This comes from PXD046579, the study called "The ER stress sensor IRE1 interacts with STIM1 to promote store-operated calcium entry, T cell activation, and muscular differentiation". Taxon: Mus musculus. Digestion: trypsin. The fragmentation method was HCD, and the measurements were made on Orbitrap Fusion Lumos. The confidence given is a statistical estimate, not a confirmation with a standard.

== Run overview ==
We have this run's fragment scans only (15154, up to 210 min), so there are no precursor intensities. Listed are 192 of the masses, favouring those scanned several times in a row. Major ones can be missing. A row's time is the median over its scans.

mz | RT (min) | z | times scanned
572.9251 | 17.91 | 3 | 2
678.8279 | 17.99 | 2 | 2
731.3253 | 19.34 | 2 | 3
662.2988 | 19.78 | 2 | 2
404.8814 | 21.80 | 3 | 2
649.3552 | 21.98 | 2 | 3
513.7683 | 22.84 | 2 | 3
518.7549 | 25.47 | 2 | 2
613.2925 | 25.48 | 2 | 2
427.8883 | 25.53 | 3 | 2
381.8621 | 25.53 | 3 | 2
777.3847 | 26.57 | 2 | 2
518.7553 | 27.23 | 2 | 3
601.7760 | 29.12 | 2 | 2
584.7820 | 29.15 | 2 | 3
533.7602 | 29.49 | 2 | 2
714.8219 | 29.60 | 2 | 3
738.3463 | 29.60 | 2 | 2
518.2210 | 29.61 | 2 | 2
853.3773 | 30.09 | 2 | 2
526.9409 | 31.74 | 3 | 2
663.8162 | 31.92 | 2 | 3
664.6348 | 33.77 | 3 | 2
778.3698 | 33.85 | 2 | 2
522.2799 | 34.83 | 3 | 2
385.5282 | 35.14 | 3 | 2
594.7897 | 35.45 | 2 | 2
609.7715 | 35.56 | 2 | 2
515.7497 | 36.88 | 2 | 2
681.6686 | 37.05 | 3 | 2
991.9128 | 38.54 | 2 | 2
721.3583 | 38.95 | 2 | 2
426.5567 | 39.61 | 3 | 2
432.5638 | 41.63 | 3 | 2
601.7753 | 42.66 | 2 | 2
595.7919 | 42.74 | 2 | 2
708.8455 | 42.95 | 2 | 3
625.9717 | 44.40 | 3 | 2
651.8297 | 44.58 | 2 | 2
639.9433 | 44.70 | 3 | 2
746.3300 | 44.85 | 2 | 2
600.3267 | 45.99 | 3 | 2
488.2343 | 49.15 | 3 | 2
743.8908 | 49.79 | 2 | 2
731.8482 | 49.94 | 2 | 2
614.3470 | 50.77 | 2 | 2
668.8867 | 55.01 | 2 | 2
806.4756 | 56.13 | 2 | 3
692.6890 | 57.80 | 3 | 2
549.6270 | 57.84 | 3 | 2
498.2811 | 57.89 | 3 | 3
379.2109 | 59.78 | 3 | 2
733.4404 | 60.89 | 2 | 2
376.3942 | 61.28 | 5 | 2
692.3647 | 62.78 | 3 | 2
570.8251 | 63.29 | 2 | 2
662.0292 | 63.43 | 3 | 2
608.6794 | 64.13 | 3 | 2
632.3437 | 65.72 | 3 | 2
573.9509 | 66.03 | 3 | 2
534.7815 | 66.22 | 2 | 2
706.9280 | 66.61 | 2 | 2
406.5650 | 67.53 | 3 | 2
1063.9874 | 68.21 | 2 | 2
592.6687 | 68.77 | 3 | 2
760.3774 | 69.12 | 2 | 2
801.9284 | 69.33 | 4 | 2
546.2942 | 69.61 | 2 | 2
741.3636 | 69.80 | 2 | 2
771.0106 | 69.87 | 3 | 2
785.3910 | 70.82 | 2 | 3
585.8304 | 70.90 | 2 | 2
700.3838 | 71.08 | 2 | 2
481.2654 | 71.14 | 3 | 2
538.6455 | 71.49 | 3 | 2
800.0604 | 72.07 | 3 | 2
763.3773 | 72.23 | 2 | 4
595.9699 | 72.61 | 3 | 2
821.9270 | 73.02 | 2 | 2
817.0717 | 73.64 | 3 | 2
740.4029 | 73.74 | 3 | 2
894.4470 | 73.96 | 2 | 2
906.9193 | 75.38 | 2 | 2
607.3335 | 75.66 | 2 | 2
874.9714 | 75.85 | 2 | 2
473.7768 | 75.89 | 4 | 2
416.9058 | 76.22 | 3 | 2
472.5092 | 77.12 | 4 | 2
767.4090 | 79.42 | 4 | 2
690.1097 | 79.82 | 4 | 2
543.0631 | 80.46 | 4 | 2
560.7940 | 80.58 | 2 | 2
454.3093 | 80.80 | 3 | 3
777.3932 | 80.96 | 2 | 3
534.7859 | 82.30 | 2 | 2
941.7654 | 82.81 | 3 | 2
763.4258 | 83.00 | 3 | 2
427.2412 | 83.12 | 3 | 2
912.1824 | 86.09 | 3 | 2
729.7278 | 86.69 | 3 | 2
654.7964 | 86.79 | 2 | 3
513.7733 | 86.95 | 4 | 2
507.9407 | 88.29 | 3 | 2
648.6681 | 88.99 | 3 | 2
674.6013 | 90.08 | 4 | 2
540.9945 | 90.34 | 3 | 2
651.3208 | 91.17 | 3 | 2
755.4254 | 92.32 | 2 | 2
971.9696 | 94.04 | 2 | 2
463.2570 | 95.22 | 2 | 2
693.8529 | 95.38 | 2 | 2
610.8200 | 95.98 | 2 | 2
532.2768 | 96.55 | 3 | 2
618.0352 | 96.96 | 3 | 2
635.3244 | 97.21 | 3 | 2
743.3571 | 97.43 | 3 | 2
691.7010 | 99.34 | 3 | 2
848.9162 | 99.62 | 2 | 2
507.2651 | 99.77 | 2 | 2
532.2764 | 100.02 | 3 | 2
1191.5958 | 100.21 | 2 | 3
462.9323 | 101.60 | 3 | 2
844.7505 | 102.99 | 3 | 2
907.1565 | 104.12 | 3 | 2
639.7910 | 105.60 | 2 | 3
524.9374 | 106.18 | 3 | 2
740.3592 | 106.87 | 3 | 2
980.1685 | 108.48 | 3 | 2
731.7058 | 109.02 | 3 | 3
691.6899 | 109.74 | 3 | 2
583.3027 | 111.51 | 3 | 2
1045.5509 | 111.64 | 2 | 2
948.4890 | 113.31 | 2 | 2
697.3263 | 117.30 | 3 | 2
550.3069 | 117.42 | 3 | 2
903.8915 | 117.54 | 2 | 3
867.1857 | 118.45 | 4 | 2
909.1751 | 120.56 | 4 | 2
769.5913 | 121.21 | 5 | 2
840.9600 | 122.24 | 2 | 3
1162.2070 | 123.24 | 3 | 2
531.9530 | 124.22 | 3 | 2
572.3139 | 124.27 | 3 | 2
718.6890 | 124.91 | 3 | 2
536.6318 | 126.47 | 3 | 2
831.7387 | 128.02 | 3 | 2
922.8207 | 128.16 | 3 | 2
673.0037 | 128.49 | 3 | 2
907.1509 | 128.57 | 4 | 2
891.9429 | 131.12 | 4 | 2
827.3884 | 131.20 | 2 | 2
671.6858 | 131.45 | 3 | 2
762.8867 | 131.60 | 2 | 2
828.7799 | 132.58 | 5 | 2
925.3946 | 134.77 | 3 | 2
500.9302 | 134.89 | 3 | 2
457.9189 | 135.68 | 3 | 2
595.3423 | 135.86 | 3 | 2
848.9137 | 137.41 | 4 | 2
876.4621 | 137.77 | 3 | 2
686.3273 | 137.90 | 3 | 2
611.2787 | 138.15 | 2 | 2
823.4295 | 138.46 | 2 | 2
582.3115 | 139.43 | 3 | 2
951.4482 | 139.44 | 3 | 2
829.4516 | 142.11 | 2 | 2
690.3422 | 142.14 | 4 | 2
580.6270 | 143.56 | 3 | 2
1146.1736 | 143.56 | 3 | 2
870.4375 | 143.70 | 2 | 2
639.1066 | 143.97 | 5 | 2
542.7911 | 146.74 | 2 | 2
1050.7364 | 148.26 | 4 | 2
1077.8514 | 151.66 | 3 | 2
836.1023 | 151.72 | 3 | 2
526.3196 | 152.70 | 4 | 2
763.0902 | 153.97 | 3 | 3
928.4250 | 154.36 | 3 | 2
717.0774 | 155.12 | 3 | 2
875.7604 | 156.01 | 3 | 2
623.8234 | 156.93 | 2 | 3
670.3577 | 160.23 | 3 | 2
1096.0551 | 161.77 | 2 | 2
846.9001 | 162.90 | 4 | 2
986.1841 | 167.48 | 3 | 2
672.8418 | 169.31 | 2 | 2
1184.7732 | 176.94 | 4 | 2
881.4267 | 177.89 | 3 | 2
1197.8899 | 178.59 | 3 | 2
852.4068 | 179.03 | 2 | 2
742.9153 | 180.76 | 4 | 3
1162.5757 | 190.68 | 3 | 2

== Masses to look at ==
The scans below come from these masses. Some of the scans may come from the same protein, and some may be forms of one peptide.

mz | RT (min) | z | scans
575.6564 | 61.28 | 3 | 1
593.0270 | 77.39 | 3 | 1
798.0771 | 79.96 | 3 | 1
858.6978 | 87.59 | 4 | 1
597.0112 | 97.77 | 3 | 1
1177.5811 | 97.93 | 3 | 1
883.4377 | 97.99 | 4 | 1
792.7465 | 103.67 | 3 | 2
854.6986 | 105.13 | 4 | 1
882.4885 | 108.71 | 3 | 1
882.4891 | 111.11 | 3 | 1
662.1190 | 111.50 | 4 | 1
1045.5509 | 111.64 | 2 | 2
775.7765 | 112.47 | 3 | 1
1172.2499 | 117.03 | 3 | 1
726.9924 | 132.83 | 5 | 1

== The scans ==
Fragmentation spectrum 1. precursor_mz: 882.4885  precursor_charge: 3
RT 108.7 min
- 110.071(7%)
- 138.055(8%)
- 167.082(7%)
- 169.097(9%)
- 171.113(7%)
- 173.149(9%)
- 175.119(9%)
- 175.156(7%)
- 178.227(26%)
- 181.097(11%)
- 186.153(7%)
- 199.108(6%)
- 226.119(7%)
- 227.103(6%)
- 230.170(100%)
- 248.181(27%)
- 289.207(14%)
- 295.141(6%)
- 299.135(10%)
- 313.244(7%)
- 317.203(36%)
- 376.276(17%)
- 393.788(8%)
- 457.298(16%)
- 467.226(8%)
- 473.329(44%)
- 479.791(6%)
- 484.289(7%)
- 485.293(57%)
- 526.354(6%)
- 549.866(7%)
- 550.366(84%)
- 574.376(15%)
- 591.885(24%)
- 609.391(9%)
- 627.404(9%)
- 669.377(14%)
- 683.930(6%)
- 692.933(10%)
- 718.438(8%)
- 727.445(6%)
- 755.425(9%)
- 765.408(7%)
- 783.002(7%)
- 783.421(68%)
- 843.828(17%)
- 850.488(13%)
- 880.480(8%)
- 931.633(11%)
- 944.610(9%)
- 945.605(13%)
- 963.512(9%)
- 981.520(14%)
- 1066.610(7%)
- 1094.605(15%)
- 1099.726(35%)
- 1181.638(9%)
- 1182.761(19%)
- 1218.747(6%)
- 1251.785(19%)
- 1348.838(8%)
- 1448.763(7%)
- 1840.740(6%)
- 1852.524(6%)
Possible identities: {"(+229.16)-SPAPSNPTLSPST(+79.97)PAK(+229.16)TPK(+229.16)": "98%"}
Source protein: Myb-binding protein 1A (Mybbp1a, Q7TPV4)
Marked peaks:
m/z 169.097: PA internal
m/z 171.113: PT-CO internal
m/z 181.097: PT-H2O internal
m/z 199.108: PT internal
m/z 230.170: intact tag
m/z 289.207: a1
m/z 299.135: PSN internal
m/z 317.203: b1
m/z 376.276: y1
m/z 457.298: a3
m/z 467.226: PAPSN internal
m/z 473.329: y2
m/z 485.293: b3
m/z 526.354: PAK(+229.16) internal
m/z 550.366: y6^2
m/z 574.376: y3
m/z 591.885: y7-H3PO4^2
m/z 627.404: PAK(+229.16)T internal
m/z 669.377: b5
m/z 683.930: y9-H3PO4^2
m/z 727.445: y10-H3PO4^2
m/z 755.425: a6
m/z 765.408: b6-H2O
m/z 783.421: b6
m/z 880.480: b7
m/z 931.633: y4
m/z 963.512: b8-H2O
m/z 981.520: b8
m/z 1066.610: a9
m/z 1094.605: b9
m/z 1099.726: y6
m/z 1181.638: b10
m/z 1182.761: y7-H3PO4
m/z 1448.763: b13-H3PO4

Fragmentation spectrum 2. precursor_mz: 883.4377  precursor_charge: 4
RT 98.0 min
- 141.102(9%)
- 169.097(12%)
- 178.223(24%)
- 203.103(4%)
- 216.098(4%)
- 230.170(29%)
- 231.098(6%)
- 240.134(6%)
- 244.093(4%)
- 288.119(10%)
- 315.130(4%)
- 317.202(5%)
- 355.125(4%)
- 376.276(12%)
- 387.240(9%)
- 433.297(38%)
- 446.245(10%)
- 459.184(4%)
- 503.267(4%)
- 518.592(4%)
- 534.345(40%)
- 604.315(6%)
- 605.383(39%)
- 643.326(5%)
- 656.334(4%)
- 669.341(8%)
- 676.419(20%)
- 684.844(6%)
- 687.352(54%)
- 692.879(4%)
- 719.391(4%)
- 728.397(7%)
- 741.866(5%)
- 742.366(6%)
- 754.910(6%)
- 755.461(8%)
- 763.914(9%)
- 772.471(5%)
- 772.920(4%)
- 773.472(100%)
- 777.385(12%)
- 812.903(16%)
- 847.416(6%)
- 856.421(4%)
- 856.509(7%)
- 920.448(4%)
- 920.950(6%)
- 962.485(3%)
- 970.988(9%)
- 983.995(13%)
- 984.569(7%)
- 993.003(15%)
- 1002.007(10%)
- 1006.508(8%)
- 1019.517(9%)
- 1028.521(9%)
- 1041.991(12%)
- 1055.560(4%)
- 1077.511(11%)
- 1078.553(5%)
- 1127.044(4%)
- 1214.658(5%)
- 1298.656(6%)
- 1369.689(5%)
Possible identities: {"(+229.16)-SEGTT(+79.97)PEK(+229.16)NAASQQDAVTEGAM(+15.99)PAATGK(+229.16)": "98%"}
Source protein: Myb-binding protein 1A (Mybbp1a, Q7TPV4)
Marked peaks:
m/z 141.102: PA-CO internal
m/z 169.097: PA internal
m/z 203.103: TE-CO internal
m/z 216.098: SQ internal
m/z 230.170: intact tag
m/z 231.098: TE internal
m/z 240.134: PAA internal
m/z 244.093: QD internal
m/z 288.119: EGT internal
m/z 315.130: QDA internal
m/z 317.202: b1
m/z 376.276: y1
m/z 387.240: y6^2
m/z 433.297: y2
m/z 446.245: b2
m/z 459.184: SQQD internal
m/z 503.267: b3
m/z 534.345: y3
m/z 604.315: b4
m/z 605.383: y4
m/z 676.419: y5
m/z 684.844: b8^2
m/z 687.352: b5-H3PO4
m/z 692.879: b9-H3PO4^2
m/z 728.397: b10-H3PO4^2
m/z 741.866: b9^2
m/z 742.366: b9^2 M+1
m/z 755.461: y6-H2O
m/z 763.914: b11-H3PO4^2
m/z 773.472: y6
m/z 777.385: b10^2
m/z 812.903: b11^2
m/z 847.416: b12-H2O^2
m/z 856.421: b12^2
m/z 856.509: y7-CH4SO
m/z 920.448: b13^2
m/z 920.950: b13^2 M+1
m/z 984.569: y9-CH4SO
m/z 993.003: b15-H3PO4^2
m/z 1028.521: b16-H3PO4^2
m/z 1041.991: b15^2
m/z 1077.511: b16^2
m/z 1127.044: b17^2
m/z 1214.658: y11-CH4SO

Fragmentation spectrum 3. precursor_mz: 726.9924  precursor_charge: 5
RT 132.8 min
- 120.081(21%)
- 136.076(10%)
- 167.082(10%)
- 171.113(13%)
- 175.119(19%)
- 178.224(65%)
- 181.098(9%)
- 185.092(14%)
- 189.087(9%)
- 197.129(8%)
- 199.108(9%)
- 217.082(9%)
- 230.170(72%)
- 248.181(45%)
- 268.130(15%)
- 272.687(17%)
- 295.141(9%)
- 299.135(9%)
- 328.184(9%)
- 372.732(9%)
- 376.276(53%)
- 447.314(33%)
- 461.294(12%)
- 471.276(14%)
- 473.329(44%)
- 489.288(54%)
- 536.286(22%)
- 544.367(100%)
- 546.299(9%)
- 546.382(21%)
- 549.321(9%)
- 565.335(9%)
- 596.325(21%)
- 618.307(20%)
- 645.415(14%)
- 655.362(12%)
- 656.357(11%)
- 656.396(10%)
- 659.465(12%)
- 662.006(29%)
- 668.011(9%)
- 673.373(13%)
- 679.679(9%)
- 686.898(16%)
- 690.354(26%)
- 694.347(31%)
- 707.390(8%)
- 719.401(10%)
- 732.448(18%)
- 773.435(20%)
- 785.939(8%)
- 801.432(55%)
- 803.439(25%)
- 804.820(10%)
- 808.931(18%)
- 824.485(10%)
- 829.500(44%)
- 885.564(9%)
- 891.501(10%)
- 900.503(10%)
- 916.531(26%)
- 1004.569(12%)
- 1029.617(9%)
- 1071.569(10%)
Possible identities: {"(+229.16)-ASTPSQVNGITGAK(+229.16)S(+79.97)PAPSNPTLSPSTPAK(+229.16)": "75%", "(+229.16)-ASTPSQVNGIT(+79.97)GAK(+229.16)SPAPSNPTLSPSTPAK(+229.16)": "10%"}
Localization is not certain.
Source protein: Myb-binding protein 1A (Mybbp1a, Q7TPV4)
Marked peaks, assuming the first:
m/z 230.170: intact tag
m/z 272.687: y3^2
m/z 299.135: PSN internal
m/z 376.276: y1
m/z 447.314: y2
m/z 461.294: a3
m/z 471.276: b3-H2O
m/z 489.288: b3
m/z 544.367: y3
m/z 645.415: y4
m/z 655.362: b5-H2O
m/z 673.373: b5
m/z 732.448: y5
m/z 773.435: a6
m/z 801.432: b6
m/z 829.500: y6
m/z 900.503: b7
m/z 916.531: y7
m/z 1004.569: b17-H3PO4^2
m/z 1029.617: y8
m/z 1071.569: b9

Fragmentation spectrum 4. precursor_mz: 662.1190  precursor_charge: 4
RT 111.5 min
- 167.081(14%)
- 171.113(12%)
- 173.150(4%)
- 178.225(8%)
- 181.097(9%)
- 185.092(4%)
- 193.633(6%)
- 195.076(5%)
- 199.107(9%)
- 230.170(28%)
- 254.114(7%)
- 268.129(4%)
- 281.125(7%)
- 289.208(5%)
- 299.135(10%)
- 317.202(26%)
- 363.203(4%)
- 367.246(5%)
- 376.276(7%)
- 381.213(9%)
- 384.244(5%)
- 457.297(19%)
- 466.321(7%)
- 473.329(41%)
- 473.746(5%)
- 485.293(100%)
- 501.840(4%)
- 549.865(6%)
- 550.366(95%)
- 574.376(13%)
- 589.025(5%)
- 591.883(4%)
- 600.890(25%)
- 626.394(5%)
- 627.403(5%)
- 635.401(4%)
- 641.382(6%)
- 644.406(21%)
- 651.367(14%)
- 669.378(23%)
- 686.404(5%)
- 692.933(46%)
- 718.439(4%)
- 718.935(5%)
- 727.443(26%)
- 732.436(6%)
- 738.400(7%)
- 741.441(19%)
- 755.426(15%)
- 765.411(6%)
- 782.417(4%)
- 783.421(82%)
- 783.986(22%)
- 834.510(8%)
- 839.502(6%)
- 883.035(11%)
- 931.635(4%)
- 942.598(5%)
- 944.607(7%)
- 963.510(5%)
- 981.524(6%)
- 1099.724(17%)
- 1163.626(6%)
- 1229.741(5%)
The same neutral mass as scan 1, at another charge, but 3 min later. A modification may sit on another residue here, which would move the fragments between the two sites. The peaks in common include that scan's b6, b8, y1, y2, y3, y4, y6 and y6^2.
Possible identities: {"(+229.16)-SPAPSNPTLS(+79.97)PSTPAK(+229.16)TPK(+229.16)": "98%"}
Source protein: Myb-binding protein 1A (Mybbp1a, Q7TPV4)
Marked peaks:
m/z 167.081: PS-H2O internal
m/z 171.113: PT-CO internal
m/z 181.097: PT-H2O internal
m/z 185.092: PS internal
m/z 199.107: PT internal
m/z 230.170: intact tag
m/z 281.125: PSN-H2O internal
m/z 289.208: a1
m/z 299.135: PSN internal
m/z 317.202: b1
m/z 367.246: y6^3
m/z 376.276: y1
m/z 457.297: a3
m/z 466.321: y4^2
m/z 473.329: y2
m/z 485.293: b3
m/z 501.840: y5^2
m/z 550.366: y6^2
m/z 574.376: y3
m/z 591.883: y7-H2O^2
m/z 600.890: y7^2
m/z 627.403: TPAK(+229.16) internal
m/z 635.401: y8-H2O^2
m/z 641.382: a5
m/z 644.406: y8^2
m/z 651.367: b5-H2O
m/z 669.378: b5
m/z 692.933: y9^2
m/z 727.443: y10-H3PO4^2
m/z 755.426: a6
m/z 765.411: b6-H2O
m/z 783.421: b6
m/z 783.986: y11-H3PO4^2
m/z 834.510: y12-H3PO4^2
m/z 883.035: y13-H3PO4^2
m/z 931.635: y4
m/z 963.510: b8-H2O
m/z 981.524: b8
m/z 1099.724: y6
m/z 1163.626: b10-H3PO4

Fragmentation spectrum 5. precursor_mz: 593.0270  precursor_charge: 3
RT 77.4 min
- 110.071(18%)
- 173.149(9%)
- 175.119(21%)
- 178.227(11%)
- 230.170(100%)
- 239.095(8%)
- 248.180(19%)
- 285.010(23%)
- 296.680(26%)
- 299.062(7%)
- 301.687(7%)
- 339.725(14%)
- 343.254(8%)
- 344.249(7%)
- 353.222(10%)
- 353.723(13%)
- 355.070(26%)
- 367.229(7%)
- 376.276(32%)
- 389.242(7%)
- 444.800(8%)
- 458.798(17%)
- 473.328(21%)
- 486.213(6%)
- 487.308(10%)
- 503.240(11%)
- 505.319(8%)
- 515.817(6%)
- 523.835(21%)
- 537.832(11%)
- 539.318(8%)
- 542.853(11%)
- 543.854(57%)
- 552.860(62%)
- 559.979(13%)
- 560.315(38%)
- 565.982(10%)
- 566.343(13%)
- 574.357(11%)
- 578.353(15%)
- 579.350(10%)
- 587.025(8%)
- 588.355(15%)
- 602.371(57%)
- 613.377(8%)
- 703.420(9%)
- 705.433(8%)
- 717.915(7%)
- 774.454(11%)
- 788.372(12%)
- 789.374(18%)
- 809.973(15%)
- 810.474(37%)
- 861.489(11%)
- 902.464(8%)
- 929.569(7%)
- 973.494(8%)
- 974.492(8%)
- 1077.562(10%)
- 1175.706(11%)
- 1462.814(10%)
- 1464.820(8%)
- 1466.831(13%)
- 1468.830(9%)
Possible identities: {"(+229.16)-LK(+229.16)SEGTTPEK(+229.16)": "99%"}
Source protein: Myb-binding protein 1A (Mybbp1a, Q7TPV4)
Marked peaks:
m/z 230.170: intact tag
m/z 301.687: y3^2
m/z 343.254: b1
m/z 376.276: y1
m/z 458.798: b4^2
m/z 487.308: b5^2
m/z 505.319: y2
m/z 537.832: b6^2
m/z 579.350: b7-H2O^2
m/z 587.025: p-H2O^3
m/z 588.355: b7^2
m/z 602.371: y3
m/z 703.420: y4
m/z 717.915: y9^2
m/z 861.489: y6
m/z 1077.562: y8
m/z 1175.706: b7

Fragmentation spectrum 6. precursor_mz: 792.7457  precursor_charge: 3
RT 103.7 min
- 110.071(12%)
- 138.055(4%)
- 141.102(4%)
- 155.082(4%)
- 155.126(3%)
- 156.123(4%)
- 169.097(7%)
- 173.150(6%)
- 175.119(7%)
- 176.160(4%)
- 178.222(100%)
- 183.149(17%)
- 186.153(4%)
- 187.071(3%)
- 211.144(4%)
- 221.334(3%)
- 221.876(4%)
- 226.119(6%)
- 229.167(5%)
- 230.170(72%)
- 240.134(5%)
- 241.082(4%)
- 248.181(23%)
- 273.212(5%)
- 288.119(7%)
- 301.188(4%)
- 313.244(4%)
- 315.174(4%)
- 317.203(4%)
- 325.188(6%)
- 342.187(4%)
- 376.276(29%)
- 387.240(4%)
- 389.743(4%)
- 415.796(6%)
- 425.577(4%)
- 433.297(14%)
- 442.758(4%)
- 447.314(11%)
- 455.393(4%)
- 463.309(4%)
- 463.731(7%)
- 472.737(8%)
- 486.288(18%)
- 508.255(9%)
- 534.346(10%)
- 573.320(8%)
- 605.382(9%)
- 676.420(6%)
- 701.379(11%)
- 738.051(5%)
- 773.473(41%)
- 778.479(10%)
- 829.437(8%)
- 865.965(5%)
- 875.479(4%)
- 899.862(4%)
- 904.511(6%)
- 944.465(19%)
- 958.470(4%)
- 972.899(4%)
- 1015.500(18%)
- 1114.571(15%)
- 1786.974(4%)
Against scan 2, the neutral mass is about 1154.51 Da lighter. The peaks in common include scan 2's y1, y2, y3, y4, y5, y6 and y6^2.
Possible identities: {"(+229.16)-NAASQQDAVTEGAMPAATGK(+229.16)": "99%"}
Source protein: Myb-binding protein 1A (Mybbp1a, Q7TPV4)
Marked peaks:
m/z 230.170: intact tag
m/z 240.134: PAA internal
m/z 288.119: TEG internal
m/z 376.276: y1
m/z 387.240: y6^2
m/z 433.297: y2
m/z 486.288: b3
m/z 534.346: y3
m/z 573.320: b4
m/z 605.382: y4
m/z 676.420: y5
m/z 701.379: b5
m/z 773.473: y6
m/z 829.437: b6
m/z 904.511: y7
m/z 944.465: b7
m/z 1015.500: b8
m/z 1114.571: b9

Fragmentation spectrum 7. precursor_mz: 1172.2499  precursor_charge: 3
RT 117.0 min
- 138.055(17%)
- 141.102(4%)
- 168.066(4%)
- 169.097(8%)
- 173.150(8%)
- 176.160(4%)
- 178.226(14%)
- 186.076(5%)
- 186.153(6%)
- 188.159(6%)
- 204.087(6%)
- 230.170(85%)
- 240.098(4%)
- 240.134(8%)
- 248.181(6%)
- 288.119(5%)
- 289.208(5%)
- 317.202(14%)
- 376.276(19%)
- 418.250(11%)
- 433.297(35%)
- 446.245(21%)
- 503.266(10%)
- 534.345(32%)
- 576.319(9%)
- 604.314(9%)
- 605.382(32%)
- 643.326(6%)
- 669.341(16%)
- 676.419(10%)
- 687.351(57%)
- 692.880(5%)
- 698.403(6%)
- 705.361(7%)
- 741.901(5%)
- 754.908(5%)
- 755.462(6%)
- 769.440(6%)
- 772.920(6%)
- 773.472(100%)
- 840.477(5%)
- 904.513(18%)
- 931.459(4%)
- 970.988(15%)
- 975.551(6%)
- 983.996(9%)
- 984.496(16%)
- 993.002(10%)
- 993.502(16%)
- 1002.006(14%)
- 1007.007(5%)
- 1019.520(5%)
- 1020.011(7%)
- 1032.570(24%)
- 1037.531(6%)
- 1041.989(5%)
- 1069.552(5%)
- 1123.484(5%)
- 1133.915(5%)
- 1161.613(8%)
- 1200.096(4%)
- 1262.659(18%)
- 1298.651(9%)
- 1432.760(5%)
Compared with scan 2, the neutral mass is about 15.99 Da lighter. The peaks in common include scan 2's b4, b15^2, y1, y2, y3, y4, y5 and y6.
Possible identities: {"(+229.16)-SEGTTPEK(+229.16)NAAS(+79.97)QQDAVTEGAMPAATGK(+229.16)": "95%"}
Source protein: Myb-binding protein 1A (Mybbp1a, Q7TPV4)
Marked peaks:
m/z 141.102: PA-CO internal
m/z 169.097: PA internal
m/z 230.170: intact tag
m/z 240.134: PAA internal
m/z 288.119: EGT internal
m/z 289.208: a1
m/z 317.202: b1
m/z 376.276: y1
m/z 418.250: a2
m/z 433.297: y2
m/z 446.245: b2
m/z 503.266: b3
m/z 534.345: y3
m/z 576.319: a4
m/z 604.314: b4
m/z 605.382: y4
m/z 676.419: y5
m/z 687.351: b5-H2O
m/z 692.880: b9-H2O^2
m/z 698.403: PEK(+229.16)N internal
m/z 705.361: b5
m/z 755.462: y6-H2O
m/z 769.440: PEK(+229.16)NA internal
m/z 772.920: b11^2
m/z 773.472: y6
m/z 840.477: PEK(+229.16)NAA internal
m/z 904.513: y7
m/z 931.459: b7
m/z 975.551: y8
m/z 993.002: b15-H3PO4^2
m/z 993.502: b15-H3PO4^2 M+1
m/z 1032.570: y9
m/z 1041.989: b15^2
m/z 1161.613: y10
m/z 1262.659: y11
m/z 1432.760: y13

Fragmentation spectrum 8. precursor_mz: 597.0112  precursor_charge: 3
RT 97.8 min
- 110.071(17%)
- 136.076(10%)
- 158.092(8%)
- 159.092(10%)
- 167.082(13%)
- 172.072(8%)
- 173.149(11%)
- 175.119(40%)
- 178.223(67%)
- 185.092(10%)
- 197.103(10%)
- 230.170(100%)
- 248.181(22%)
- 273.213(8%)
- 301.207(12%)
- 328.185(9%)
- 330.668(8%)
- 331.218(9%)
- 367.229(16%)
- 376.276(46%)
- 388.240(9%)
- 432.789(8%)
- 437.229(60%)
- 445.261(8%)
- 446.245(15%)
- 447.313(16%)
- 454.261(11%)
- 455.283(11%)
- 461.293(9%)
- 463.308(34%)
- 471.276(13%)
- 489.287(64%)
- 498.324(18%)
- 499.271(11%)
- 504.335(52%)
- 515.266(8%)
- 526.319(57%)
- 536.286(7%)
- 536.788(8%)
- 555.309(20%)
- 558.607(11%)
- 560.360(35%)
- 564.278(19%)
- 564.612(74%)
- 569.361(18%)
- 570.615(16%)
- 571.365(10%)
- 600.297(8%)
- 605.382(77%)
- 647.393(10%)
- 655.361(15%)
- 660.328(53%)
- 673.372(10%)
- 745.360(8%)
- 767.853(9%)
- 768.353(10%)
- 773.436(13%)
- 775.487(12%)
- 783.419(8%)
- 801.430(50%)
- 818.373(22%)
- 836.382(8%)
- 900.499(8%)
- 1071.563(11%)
Possible identities: {"(+229.16)-ASTPSQVNGITGAK(+229.16)": "99%"}
Source protein: Myb-binding protein 1A (Mybbp1a, Q7TPV4)
Marked peaks:
m/z 230.170: intact tag
m/z 273.213: a1
m/z 301.207: b1
m/z 376.276: y1
m/z 388.240: b2
m/z 447.313: y2
m/z 461.293: a3
m/z 471.276: b3-H2O
m/z 489.287: b3
m/z 504.335: y3
m/z 605.382: y4
m/z 655.361: b5-H2O
m/z 673.372: b5
m/z 773.436: a6
m/z 775.487: y6
m/z 783.419: b6-H2O
m/z 801.430: b6
m/z 900.499: b7
m/z 1071.563: b9

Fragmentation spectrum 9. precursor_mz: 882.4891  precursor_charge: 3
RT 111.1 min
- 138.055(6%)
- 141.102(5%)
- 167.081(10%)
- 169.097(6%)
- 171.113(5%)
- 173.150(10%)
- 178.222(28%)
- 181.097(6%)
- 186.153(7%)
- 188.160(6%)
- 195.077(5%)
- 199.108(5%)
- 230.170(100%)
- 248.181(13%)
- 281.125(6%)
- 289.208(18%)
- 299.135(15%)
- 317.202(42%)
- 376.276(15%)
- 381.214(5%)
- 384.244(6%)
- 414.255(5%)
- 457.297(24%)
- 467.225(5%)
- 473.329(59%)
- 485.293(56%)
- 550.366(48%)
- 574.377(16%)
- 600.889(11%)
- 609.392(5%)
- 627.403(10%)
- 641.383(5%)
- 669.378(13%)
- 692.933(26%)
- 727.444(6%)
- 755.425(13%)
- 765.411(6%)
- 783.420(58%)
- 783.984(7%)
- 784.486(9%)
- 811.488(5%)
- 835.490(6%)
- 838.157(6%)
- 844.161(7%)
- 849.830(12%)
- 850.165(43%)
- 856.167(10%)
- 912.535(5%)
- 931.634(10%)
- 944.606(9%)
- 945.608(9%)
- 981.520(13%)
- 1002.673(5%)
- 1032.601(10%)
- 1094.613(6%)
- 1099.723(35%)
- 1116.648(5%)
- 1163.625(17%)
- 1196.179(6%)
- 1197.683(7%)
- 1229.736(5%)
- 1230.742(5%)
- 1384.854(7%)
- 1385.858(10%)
The same neutral mass as scan 4, at another charge and at about the same time. Recurring here: that scan's y1, y2, y3, y4, y6, y6^2, y7^2 and y9^2.
Possible identities: {"(+229.16)-SPAPSNPTLS(+79.97)PSTPAK(+229.16)TPK(+229.16)": "99%"}
Source protein: Myb-binding protein 1A (Mybbp1a, Q7TPV4)
Marked peaks:
m/z 141.102: PA-CO internal
m/z 169.097: PA internal
m/z 171.113: PT-CO internal
m/z 181.097: PT-H2O internal
m/z 199.108: PT internal
m/z 230.170: intact tag
m/z 281.125: PSN-H2O internal
m/z 289.208: a1
m/z 299.135: PSN internal
m/z 317.202: b1
m/z 376.276: y1
m/z 414.255: b2
m/z 457.297: a3
m/z 467.225: PAPSN internal
m/z 473.329: y2
m/z 485.293: b3
m/z 550.366: y6^2
m/z 574.377: y3
m/z 600.889: y7^2
m/z 627.403: TPAK(+229.16) internal
m/z 641.383: a5
m/z 669.378: b5
m/z 692.933: y9^2
m/z 727.444: y10-H3PO4^2
m/z 755.425: a6
m/z 765.411: b6-H2O
m/z 783.420: b6
m/z 783.984: y11-H3PO4^2
m/z 784.486: y11-H3PO4^2 M+1
m/z 811.488: PSTPAK(+229.16) internal
m/z 849.830: p-H3PO4^3
m/z 931.634: y4
m/z 981.520: b8
m/z 1002.673: y5
m/z 1094.613: b9
m/z 1099.723: y6
m/z 1163.625: b10-H3PO4
m/z 1384.854: y9
m/z 1385.858: y9 M+1

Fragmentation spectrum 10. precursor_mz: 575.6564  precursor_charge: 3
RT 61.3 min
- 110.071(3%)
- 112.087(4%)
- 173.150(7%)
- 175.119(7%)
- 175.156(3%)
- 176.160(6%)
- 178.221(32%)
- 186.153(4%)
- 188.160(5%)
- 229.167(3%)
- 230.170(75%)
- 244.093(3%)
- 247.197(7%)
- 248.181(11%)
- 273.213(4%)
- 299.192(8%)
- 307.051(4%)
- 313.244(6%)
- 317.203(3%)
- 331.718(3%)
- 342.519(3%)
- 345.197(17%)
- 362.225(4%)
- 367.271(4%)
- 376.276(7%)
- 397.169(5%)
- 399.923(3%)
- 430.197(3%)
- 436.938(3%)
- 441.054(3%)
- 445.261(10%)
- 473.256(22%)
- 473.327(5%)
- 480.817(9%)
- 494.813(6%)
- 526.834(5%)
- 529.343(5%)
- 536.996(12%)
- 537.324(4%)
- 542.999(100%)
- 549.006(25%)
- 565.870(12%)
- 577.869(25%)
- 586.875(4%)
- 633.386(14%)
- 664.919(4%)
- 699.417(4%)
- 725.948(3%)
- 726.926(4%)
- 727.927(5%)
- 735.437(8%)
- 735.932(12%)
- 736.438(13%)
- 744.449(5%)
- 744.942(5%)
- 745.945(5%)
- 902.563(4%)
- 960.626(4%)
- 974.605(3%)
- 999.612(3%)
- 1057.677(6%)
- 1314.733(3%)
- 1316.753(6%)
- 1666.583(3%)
Possible identities: {"(+229.16)-DQPPST(+79.97)GK(+229.16)K(+229.16)": "50%", "(+229.16)-DQPPS(+79.97)TGK(+229.16)K(+229.16)": "45%"}
Localization is not certain.
Source protein: Myb-binding protein 1A (Mybbp1a, Q7TPV4)
Marked peaks, assuming the first:
m/z 230.170: intact tag
m/z 317.203: a1
m/z 345.197: b1
m/z 367.271: y2^2
m/z 376.276: y1
m/z 445.261: a2
m/z 473.256: b2
m/z 480.817: y5-H3PO4^2
m/z 529.343: y6-H3PO4^2
m/z 542.999: p-H3PO4^3
m/z 577.869: y7-H3PO4^2
m/z 960.626: y5-H3PO4
m/z 1057.677: y6-H3PO4

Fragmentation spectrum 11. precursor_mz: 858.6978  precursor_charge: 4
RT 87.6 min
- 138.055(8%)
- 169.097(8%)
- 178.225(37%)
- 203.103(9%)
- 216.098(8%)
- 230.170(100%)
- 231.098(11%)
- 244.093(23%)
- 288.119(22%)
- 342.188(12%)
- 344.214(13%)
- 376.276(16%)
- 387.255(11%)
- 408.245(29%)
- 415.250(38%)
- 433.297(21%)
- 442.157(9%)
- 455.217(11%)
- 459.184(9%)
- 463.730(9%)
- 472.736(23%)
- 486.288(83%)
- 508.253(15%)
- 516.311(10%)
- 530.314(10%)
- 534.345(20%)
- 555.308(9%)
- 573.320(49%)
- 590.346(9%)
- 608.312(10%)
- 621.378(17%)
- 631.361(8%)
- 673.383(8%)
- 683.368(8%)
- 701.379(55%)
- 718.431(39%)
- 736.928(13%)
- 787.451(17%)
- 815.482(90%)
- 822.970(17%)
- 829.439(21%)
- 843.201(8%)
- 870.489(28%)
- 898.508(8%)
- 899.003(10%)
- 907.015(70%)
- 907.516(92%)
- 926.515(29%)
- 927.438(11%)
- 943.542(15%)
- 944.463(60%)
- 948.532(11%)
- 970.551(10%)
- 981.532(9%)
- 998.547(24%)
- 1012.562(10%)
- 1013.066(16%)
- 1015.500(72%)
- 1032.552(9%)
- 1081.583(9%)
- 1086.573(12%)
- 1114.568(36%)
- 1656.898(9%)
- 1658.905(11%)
Against scan 6, the neutral mass is about 1055.55 Da heavier. Recurring here: scan 6's b5, b6, b7, b8, b9, y1, y2 and y3.
Possible identities: {"(+229.16)-NAASQQDAVTEGAM(+15.99)PAATGK(+229.16)DQPPSTGK(+229.16)": "99%"}
Source protein: Myb-binding protein 1A (Mybbp1a, Q7TPV4)
Marked peaks:
m/z 169.097: PA internal
m/z 203.103: TE-CO internal
m/z 216.098: SQ internal
m/z 230.170: intact tag
m/z 231.098: TE internal
m/z 244.093: QD internal
m/z 288.119: TEG internal
m/z 344.214: b1
m/z 376.276: y1
m/z 387.255: a2
m/z 408.245: y6^2
m/z 415.250: b2
m/z 433.297: y2
m/z 459.184: SQQD internal
m/z 486.288: b3
m/z 530.314: GK(+229.16)D internal
m/z 534.345: y3
m/z 555.308: b4-H2O
m/z 573.320: b4
m/z 621.378: y4
m/z 631.361: TGK(+229.16)D internal
m/z 673.383: a5
m/z 683.368: b5-H2O
m/z 701.379: b5
m/z 718.431: y5
m/z 736.928: y10^2
m/z 787.451: y11^2
m/z 815.482: y6
m/z 822.970: y12^2
m/z 829.439: b6
m/z 898.508: y14-NH3^2
m/z 899.003: y14-NH3^2 M+1
m/z 907.015: y14^2
m/z 907.516: y14^2 M+1
m/z 926.515: y7-NH3
m/z 927.438: b7-NH3
m/z 943.542: y7
m/z 944.463: b7
m/z 1015.500: b8
m/z 1086.573: a9
m/z 1114.568: b9

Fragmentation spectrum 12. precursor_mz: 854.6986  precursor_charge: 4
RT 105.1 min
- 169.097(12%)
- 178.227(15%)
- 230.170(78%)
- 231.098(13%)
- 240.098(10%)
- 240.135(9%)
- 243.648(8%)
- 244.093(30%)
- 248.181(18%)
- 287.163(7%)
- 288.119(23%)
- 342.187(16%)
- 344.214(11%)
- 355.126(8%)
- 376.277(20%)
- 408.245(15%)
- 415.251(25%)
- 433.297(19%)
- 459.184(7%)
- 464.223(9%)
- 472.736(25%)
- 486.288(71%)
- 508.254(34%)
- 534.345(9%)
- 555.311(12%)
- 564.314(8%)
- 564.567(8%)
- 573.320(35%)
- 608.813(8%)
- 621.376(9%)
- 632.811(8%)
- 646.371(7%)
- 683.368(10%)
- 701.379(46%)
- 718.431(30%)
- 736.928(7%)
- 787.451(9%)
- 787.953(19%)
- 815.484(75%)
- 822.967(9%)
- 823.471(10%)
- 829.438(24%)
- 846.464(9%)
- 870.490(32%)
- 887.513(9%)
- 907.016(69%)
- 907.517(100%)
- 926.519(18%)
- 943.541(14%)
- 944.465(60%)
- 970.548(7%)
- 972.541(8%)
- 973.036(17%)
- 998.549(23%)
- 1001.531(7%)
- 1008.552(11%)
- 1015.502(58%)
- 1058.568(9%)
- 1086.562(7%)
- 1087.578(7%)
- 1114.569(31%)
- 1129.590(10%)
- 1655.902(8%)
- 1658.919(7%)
Relative to scan 11, the neutral mass is about 16.00 Da lighter. Recurring here: scan 11's y5, y6, y6^2, y7, y10^2, y11^2, y12^2 and y14^2.
Possible identities: {"(+229.16)-NAASQQDAVTEGAMPAATGK(+229.16)DQPPSTGK(+229.16)": "99%"}
Source protein: Myb-binding protein 1A (Mybbp1a, Q7TPV4)
Marked peaks:
m/z 169.097: PA internal
m/z 230.170: intact tag
m/z 231.098: TE internal
m/z 240.135: PAA internal
m/z 244.093: QD internal
m/z 288.119: TEG internal
m/z 344.214: b1
m/z 376.277: y1
m/z 408.245: y6^2
m/z 415.251: b2
m/z 433.297: y2
m/z 459.184: SQQD internal
m/z 486.288: b3
m/z 534.345: y3
m/z 555.311: b4-H2O
m/z 573.320: b4
m/z 621.376: y4
m/z 683.368: b5-H2O
m/z 701.379: b5
m/z 718.431: y5
m/z 736.928: y10^2
m/z 787.451: y11^2
m/z 815.484: y6
m/z 822.967: y12^2
m/z 823.471: y12^2 M+1
m/z 829.438: b6
m/z 907.016: y14^2
m/z 907.517: y14^2 M+1
m/z 926.519: y7-NH3
m/z 943.541: y7
m/z 944.465: b7
m/z 972.541: y15^2
m/z 973.036: y15^2 M+1
m/z 1015.502: b8
m/z 1058.568: y8
m/z 1114.569: b9

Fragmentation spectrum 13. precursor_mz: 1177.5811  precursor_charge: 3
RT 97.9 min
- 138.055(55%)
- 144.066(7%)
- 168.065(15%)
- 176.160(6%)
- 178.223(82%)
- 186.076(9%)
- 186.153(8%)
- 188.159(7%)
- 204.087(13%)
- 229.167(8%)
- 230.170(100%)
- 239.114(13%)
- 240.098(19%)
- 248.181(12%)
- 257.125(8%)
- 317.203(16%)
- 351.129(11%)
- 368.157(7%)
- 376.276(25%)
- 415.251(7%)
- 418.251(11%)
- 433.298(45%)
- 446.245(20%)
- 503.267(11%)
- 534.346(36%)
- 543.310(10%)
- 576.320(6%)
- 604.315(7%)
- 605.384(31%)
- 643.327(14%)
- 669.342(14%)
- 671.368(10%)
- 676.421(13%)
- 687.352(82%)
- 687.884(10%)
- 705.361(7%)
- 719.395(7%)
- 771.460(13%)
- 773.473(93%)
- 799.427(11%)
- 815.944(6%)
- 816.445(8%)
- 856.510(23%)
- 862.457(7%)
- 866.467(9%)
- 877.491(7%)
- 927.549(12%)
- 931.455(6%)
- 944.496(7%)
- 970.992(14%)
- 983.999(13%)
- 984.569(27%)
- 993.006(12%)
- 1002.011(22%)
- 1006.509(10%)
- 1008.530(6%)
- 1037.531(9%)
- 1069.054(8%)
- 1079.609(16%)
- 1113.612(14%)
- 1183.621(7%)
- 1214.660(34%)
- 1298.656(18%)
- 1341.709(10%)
The same neutral mass as scan 2, at another charge and at about the same time. A modification may sit on another residue here, which would move the fragments between the two sites. Recurring here: that scan's b3, b4, y1, y2, y3, y4, y5 and y6.
Possible identities: {"(+229.16)-SEGTTPEK(+229.16)NAASQQDAVT(+79.97)EGAM(+15.99)PAATGK(+229.16)": "99%"}
Source protein: Myb-binding protein 1A (Mybbp1a, Q7TPV4)
Marked peaks:
m/z 230.170: intact tag
m/z 257.125: NAA internal
m/z 317.203: b1
m/z 376.276: y1
m/z 418.251: a2
m/z 433.298: y2
m/z 446.245: b2
m/z 503.267: b3
m/z 534.346: y3
m/z 576.320: a4
m/z 604.315: b4
m/z 605.384: y4
m/z 676.421: y5
m/z 687.352: b5-H2O
m/z 705.361: b5
m/z 773.473: y6
m/z 816.445: b12^2
m/z 856.510: y7-CH4SO
m/z 927.549: y8-CH4SO
m/z 931.455: b7
m/z 944.496: b14^2
m/z 984.569: y9-CH4SO
m/z 993.006: b15-H2O^2
m/z 1002.011: b15^2
m/z 1037.531: b16^2
m/z 1113.612: y10-CH4SO

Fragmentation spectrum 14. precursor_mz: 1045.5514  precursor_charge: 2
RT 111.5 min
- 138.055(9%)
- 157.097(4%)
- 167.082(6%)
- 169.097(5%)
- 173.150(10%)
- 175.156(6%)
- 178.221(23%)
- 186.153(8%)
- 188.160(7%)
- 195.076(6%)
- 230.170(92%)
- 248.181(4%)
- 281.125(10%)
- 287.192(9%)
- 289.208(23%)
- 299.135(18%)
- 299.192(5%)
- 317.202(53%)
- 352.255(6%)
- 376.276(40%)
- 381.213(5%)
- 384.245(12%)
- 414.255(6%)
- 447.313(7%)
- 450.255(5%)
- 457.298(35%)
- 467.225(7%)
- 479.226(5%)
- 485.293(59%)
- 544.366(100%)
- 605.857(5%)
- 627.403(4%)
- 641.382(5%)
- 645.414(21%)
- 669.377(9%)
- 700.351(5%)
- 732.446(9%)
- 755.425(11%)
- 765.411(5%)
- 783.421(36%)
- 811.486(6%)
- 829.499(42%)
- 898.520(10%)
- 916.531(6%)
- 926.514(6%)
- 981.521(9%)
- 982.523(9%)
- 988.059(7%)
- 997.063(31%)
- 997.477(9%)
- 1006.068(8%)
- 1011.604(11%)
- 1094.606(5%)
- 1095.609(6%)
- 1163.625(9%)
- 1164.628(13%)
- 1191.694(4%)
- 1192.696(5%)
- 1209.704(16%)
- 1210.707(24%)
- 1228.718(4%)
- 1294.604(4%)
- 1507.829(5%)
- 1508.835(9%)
Relative to scan 1, this peptide measures about 555.36 Da lighter. Shared peaks include that scan's b1, b3, b5, b6, b8, b9 and y1. Shifted by that mass: scan 1's y6 to 544.366 (y3 here).
Possible identities: {"(+229.16)-SPAPSNPTLS(+79.97)PSTPAK(+229.16)": "99%"}
Source protein: Myb-binding protein 1A (Mybbp1a, Q7TPV4)
Marked peaks:
m/z 169.097: PA internal
m/z 230.170: intact tag
m/z 281.125: PSN-H2O internal
m/z 289.208: a1
m/z 299.135: PSN internal
m/z 317.202: b1
m/z 376.276: y1
m/z 414.255: b2
m/z 447.313: y2
m/z 457.298: a3
m/z 467.225: PAPSN internal
m/z 485.293: b3
m/z 544.366: y3
m/z 627.403: y4-H2O
m/z 641.382: a5
m/z 645.414: y4
m/z 669.377: b5
m/z 732.446: y5
m/z 755.425: a6
m/z 765.411: b6-H2O
m/z 783.421: b6
m/z 811.486: y6-H2O
m/z 829.499: y6
m/z 898.520: y7-H3PO4
m/z 981.521: b8
m/z 982.523: b8 M+1
m/z 1011.604: y8-H3PO4
m/z 1094.606: b9
m/z 1095.609: b9 M+1
m/z 1163.625: b10-H3PO4
m/z 1209.704: y10-H3PO4
m/z 1507.829: y13-H3PO4

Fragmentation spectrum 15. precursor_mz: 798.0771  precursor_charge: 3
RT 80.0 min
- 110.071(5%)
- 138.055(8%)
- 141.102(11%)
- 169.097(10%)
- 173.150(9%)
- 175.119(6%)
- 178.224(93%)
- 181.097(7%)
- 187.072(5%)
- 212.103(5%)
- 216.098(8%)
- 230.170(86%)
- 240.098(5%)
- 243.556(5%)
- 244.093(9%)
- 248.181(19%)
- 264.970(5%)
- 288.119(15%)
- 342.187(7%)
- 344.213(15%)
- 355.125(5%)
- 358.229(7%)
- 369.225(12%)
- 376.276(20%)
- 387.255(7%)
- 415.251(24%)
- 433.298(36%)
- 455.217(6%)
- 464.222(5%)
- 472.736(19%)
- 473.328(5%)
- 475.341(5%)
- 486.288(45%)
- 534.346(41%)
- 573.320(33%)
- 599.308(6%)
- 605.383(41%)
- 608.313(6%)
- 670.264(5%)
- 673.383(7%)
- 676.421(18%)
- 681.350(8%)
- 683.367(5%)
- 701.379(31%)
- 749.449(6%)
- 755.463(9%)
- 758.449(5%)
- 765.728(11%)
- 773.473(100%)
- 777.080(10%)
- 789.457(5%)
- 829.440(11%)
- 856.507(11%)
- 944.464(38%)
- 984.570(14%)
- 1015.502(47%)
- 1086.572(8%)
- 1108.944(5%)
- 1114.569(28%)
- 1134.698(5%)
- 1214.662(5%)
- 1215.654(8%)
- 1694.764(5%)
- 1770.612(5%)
Relative to scan 6, this peptide measures about 15.99 Da heavier. The peaks in common include that scan's b8, b9, y1, y2, y3, y4, y5 and y6.
Possible identities: {"(+229.16)-NAASQQDAVTEGAM(+15.99)PAATGK(+229.16)": "99%"}
Source protein: Myb-binding protein 1A (Mybbp1a, Q7TPV4)
Marked peaks:
m/z 141.102: PA-CO internal
m/z 169.097: PA internal
m/z 187.072: DA internal
m/z 216.098: SQ internal
m/z 230.170: intact tag
m/z 244.093: QD internal
m/z 288.119: TEG internal
m/z 344.213: b1
m/z 376.276: y1
m/z 387.255: a2
m/z 415.251: b2
m/z 433.298: y2
m/z 486.288: b3
m/z 534.346: y3
m/z 573.320: b4
m/z 605.383: y4
m/z 673.383: a5
m/z 676.421: y5
m/z 683.367: b5-H2O
m/z 701.379: b5
m/z 755.463: y6-H2O
m/z 773.473: y6
m/z 829.440: b6
m/z 856.507: y7-CH4SO
m/z 944.464: b7
m/z 984.570: y9-CH4SO
m/z 1015.502: b8
m/z 1086.572: a9
m/z 1114.569: b9
m/z 1214.662: y11-CH4SO

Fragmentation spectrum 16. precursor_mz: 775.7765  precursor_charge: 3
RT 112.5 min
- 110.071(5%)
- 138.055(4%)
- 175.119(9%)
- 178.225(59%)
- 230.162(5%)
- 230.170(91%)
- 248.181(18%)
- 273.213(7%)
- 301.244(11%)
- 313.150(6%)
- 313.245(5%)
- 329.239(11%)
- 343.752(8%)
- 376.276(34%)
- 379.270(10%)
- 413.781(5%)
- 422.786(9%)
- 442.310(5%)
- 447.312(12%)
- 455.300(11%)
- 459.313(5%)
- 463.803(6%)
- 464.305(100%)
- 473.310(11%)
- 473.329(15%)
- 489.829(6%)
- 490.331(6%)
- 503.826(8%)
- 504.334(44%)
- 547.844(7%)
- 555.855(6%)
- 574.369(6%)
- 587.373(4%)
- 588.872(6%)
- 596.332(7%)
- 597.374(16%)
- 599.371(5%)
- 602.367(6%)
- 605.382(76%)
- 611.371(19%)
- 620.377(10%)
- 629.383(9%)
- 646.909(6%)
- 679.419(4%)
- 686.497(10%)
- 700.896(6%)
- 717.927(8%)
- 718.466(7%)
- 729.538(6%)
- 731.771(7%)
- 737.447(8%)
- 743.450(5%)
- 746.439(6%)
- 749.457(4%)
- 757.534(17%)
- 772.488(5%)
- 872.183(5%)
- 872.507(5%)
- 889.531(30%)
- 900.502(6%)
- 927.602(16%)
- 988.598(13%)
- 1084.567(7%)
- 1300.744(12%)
Compared with scan 8, the neutral mass is about 536.30 Da heavier. The peaks in common include scan 8's y1, y2, y3 and y4.
Possible identities: {"(+229.16)-VK(+229.16)AST(+79.97)PSQVNGITGAK(+229.16)": "60%", "(+229.16)-VK(+229.16)AS(+79.97)TPSQVNGITGAK(+229.16)": "35%"}
Localization is not certain.
Source protein: Myb-binding protein 1A (Mybbp1a, Q7TPV4)
Marked peaks, assuming the first:
m/z 230.170: intact tag
m/z 301.244: a1
m/z 313.150: PSQ internal
m/z 329.239: b1
m/z 343.752: b2^2
m/z 376.276: y1
m/z 379.270: b3^2
m/z 413.781: b4-H2O^2
m/z 422.786: b4^2
m/z 447.312: y2
m/z 464.305: b5-H3PO4^2
m/z 504.334: y3
m/z 587.373: y4-H2O
m/z 596.332: b7-H2O^2
m/z 605.382: y4
m/z 620.377: b8-H3PO4^2
m/z 686.497: b2
m/z 718.466: y5
m/z 729.538: a3
m/z 757.534: b3
m/z 872.507: y7-NH3
m/z 889.531: y7
m/z 927.602: b5-H3PO4
m/z 988.598: y8
m/z 1300.744: y11

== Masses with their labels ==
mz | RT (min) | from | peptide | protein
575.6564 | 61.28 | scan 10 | (+229.16)-DQPPST(+79.97)GK(+229.16)K(+229.16) (site uncertain) | Mybbp1a
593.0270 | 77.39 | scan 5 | (+229.16)-LK(+229.16)SEGTTPEK(+229.16) | Mybbp1a
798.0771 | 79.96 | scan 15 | (+229.16)-NAASQQDAVTEGAM(+15.99)PAATGK(+229.16) | Mybbp1a
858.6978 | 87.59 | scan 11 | (+229.16)-NAASQQDAVTEGAM(+15.99)PAATGK(+229.16)DQPPSTGK(+229.16) | Mybbp1a
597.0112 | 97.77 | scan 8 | (+229.16)-ASTPSQVNGITGAK(+229.16) | Mybbp1a
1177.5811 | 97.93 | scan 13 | (+229.16)-SEGTTPEK(+229.16)NAASQQDAVT(+79.97)EGAM(+15.99)PAATGK(+229.16) | Mybbp1a
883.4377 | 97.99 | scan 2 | (+229.16)-SEGTT(+79.97)PEK(+229.16)NAASQQDAVTEGAM(+15.99)PAATGK(+229.16) | Mybbp1a
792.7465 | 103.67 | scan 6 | (+229.16)-NAASQQDAVTEGAMPAATGK(+229.16) | Mybbp1a
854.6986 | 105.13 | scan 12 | (+229.16)-NAASQQDAVTEGAMPAATGK(+229.16)DQPPSTGK(+229.16) | Mybbp1a
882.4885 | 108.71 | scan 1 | (+229.16)-SPAPSNPTLSPST(+79.97)PAK(+229.16)TPK(+229.16) | Mybbp1a
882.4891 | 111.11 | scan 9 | (+229.16)-SPAPSNPTLS(+79.97)PSTPAK(+229.16)TPK(+229.16) | Mybbp1a
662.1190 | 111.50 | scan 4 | (+229.16)-SPAPSNPTLS(+79.97)PSTPAK(+229.16)TPK(+229.16) | Mybbp1a
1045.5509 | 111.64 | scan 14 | (+229.16)-SPAPSNPTLS(+79.97)PSTPAK(+229.16) | Mybbp1a
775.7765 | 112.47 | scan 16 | (+229.16)-VK(+229.16)AST(+79.97)PSQVNGITGAK(+229.16) (site uncertain) | Mybbp1a
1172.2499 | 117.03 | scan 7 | (+229.16)-SEGTTPEK(+229.16)NAAS(+79.97)QQDAVTEGAMPAATGK(+229.16) | Mybbp1a
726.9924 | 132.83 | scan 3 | (+229.16)-ASTPSQVNGITGAK(+229.16)S(+79.97)PAPSNPTLSPSTPAK(+229.16) (site uncertain) | Mybbp1a

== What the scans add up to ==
- Scans 1, 2, 3, 4, 5, 6, 7, 8, 9, 10, 11, 12, 13, 14, 15 and 16: 10 peptides of Myb-binding protein 1A (Mybbp1a, Q7TPV4). These scans cover residues 1185-1223 and 1228-1262 of its 1344 residues.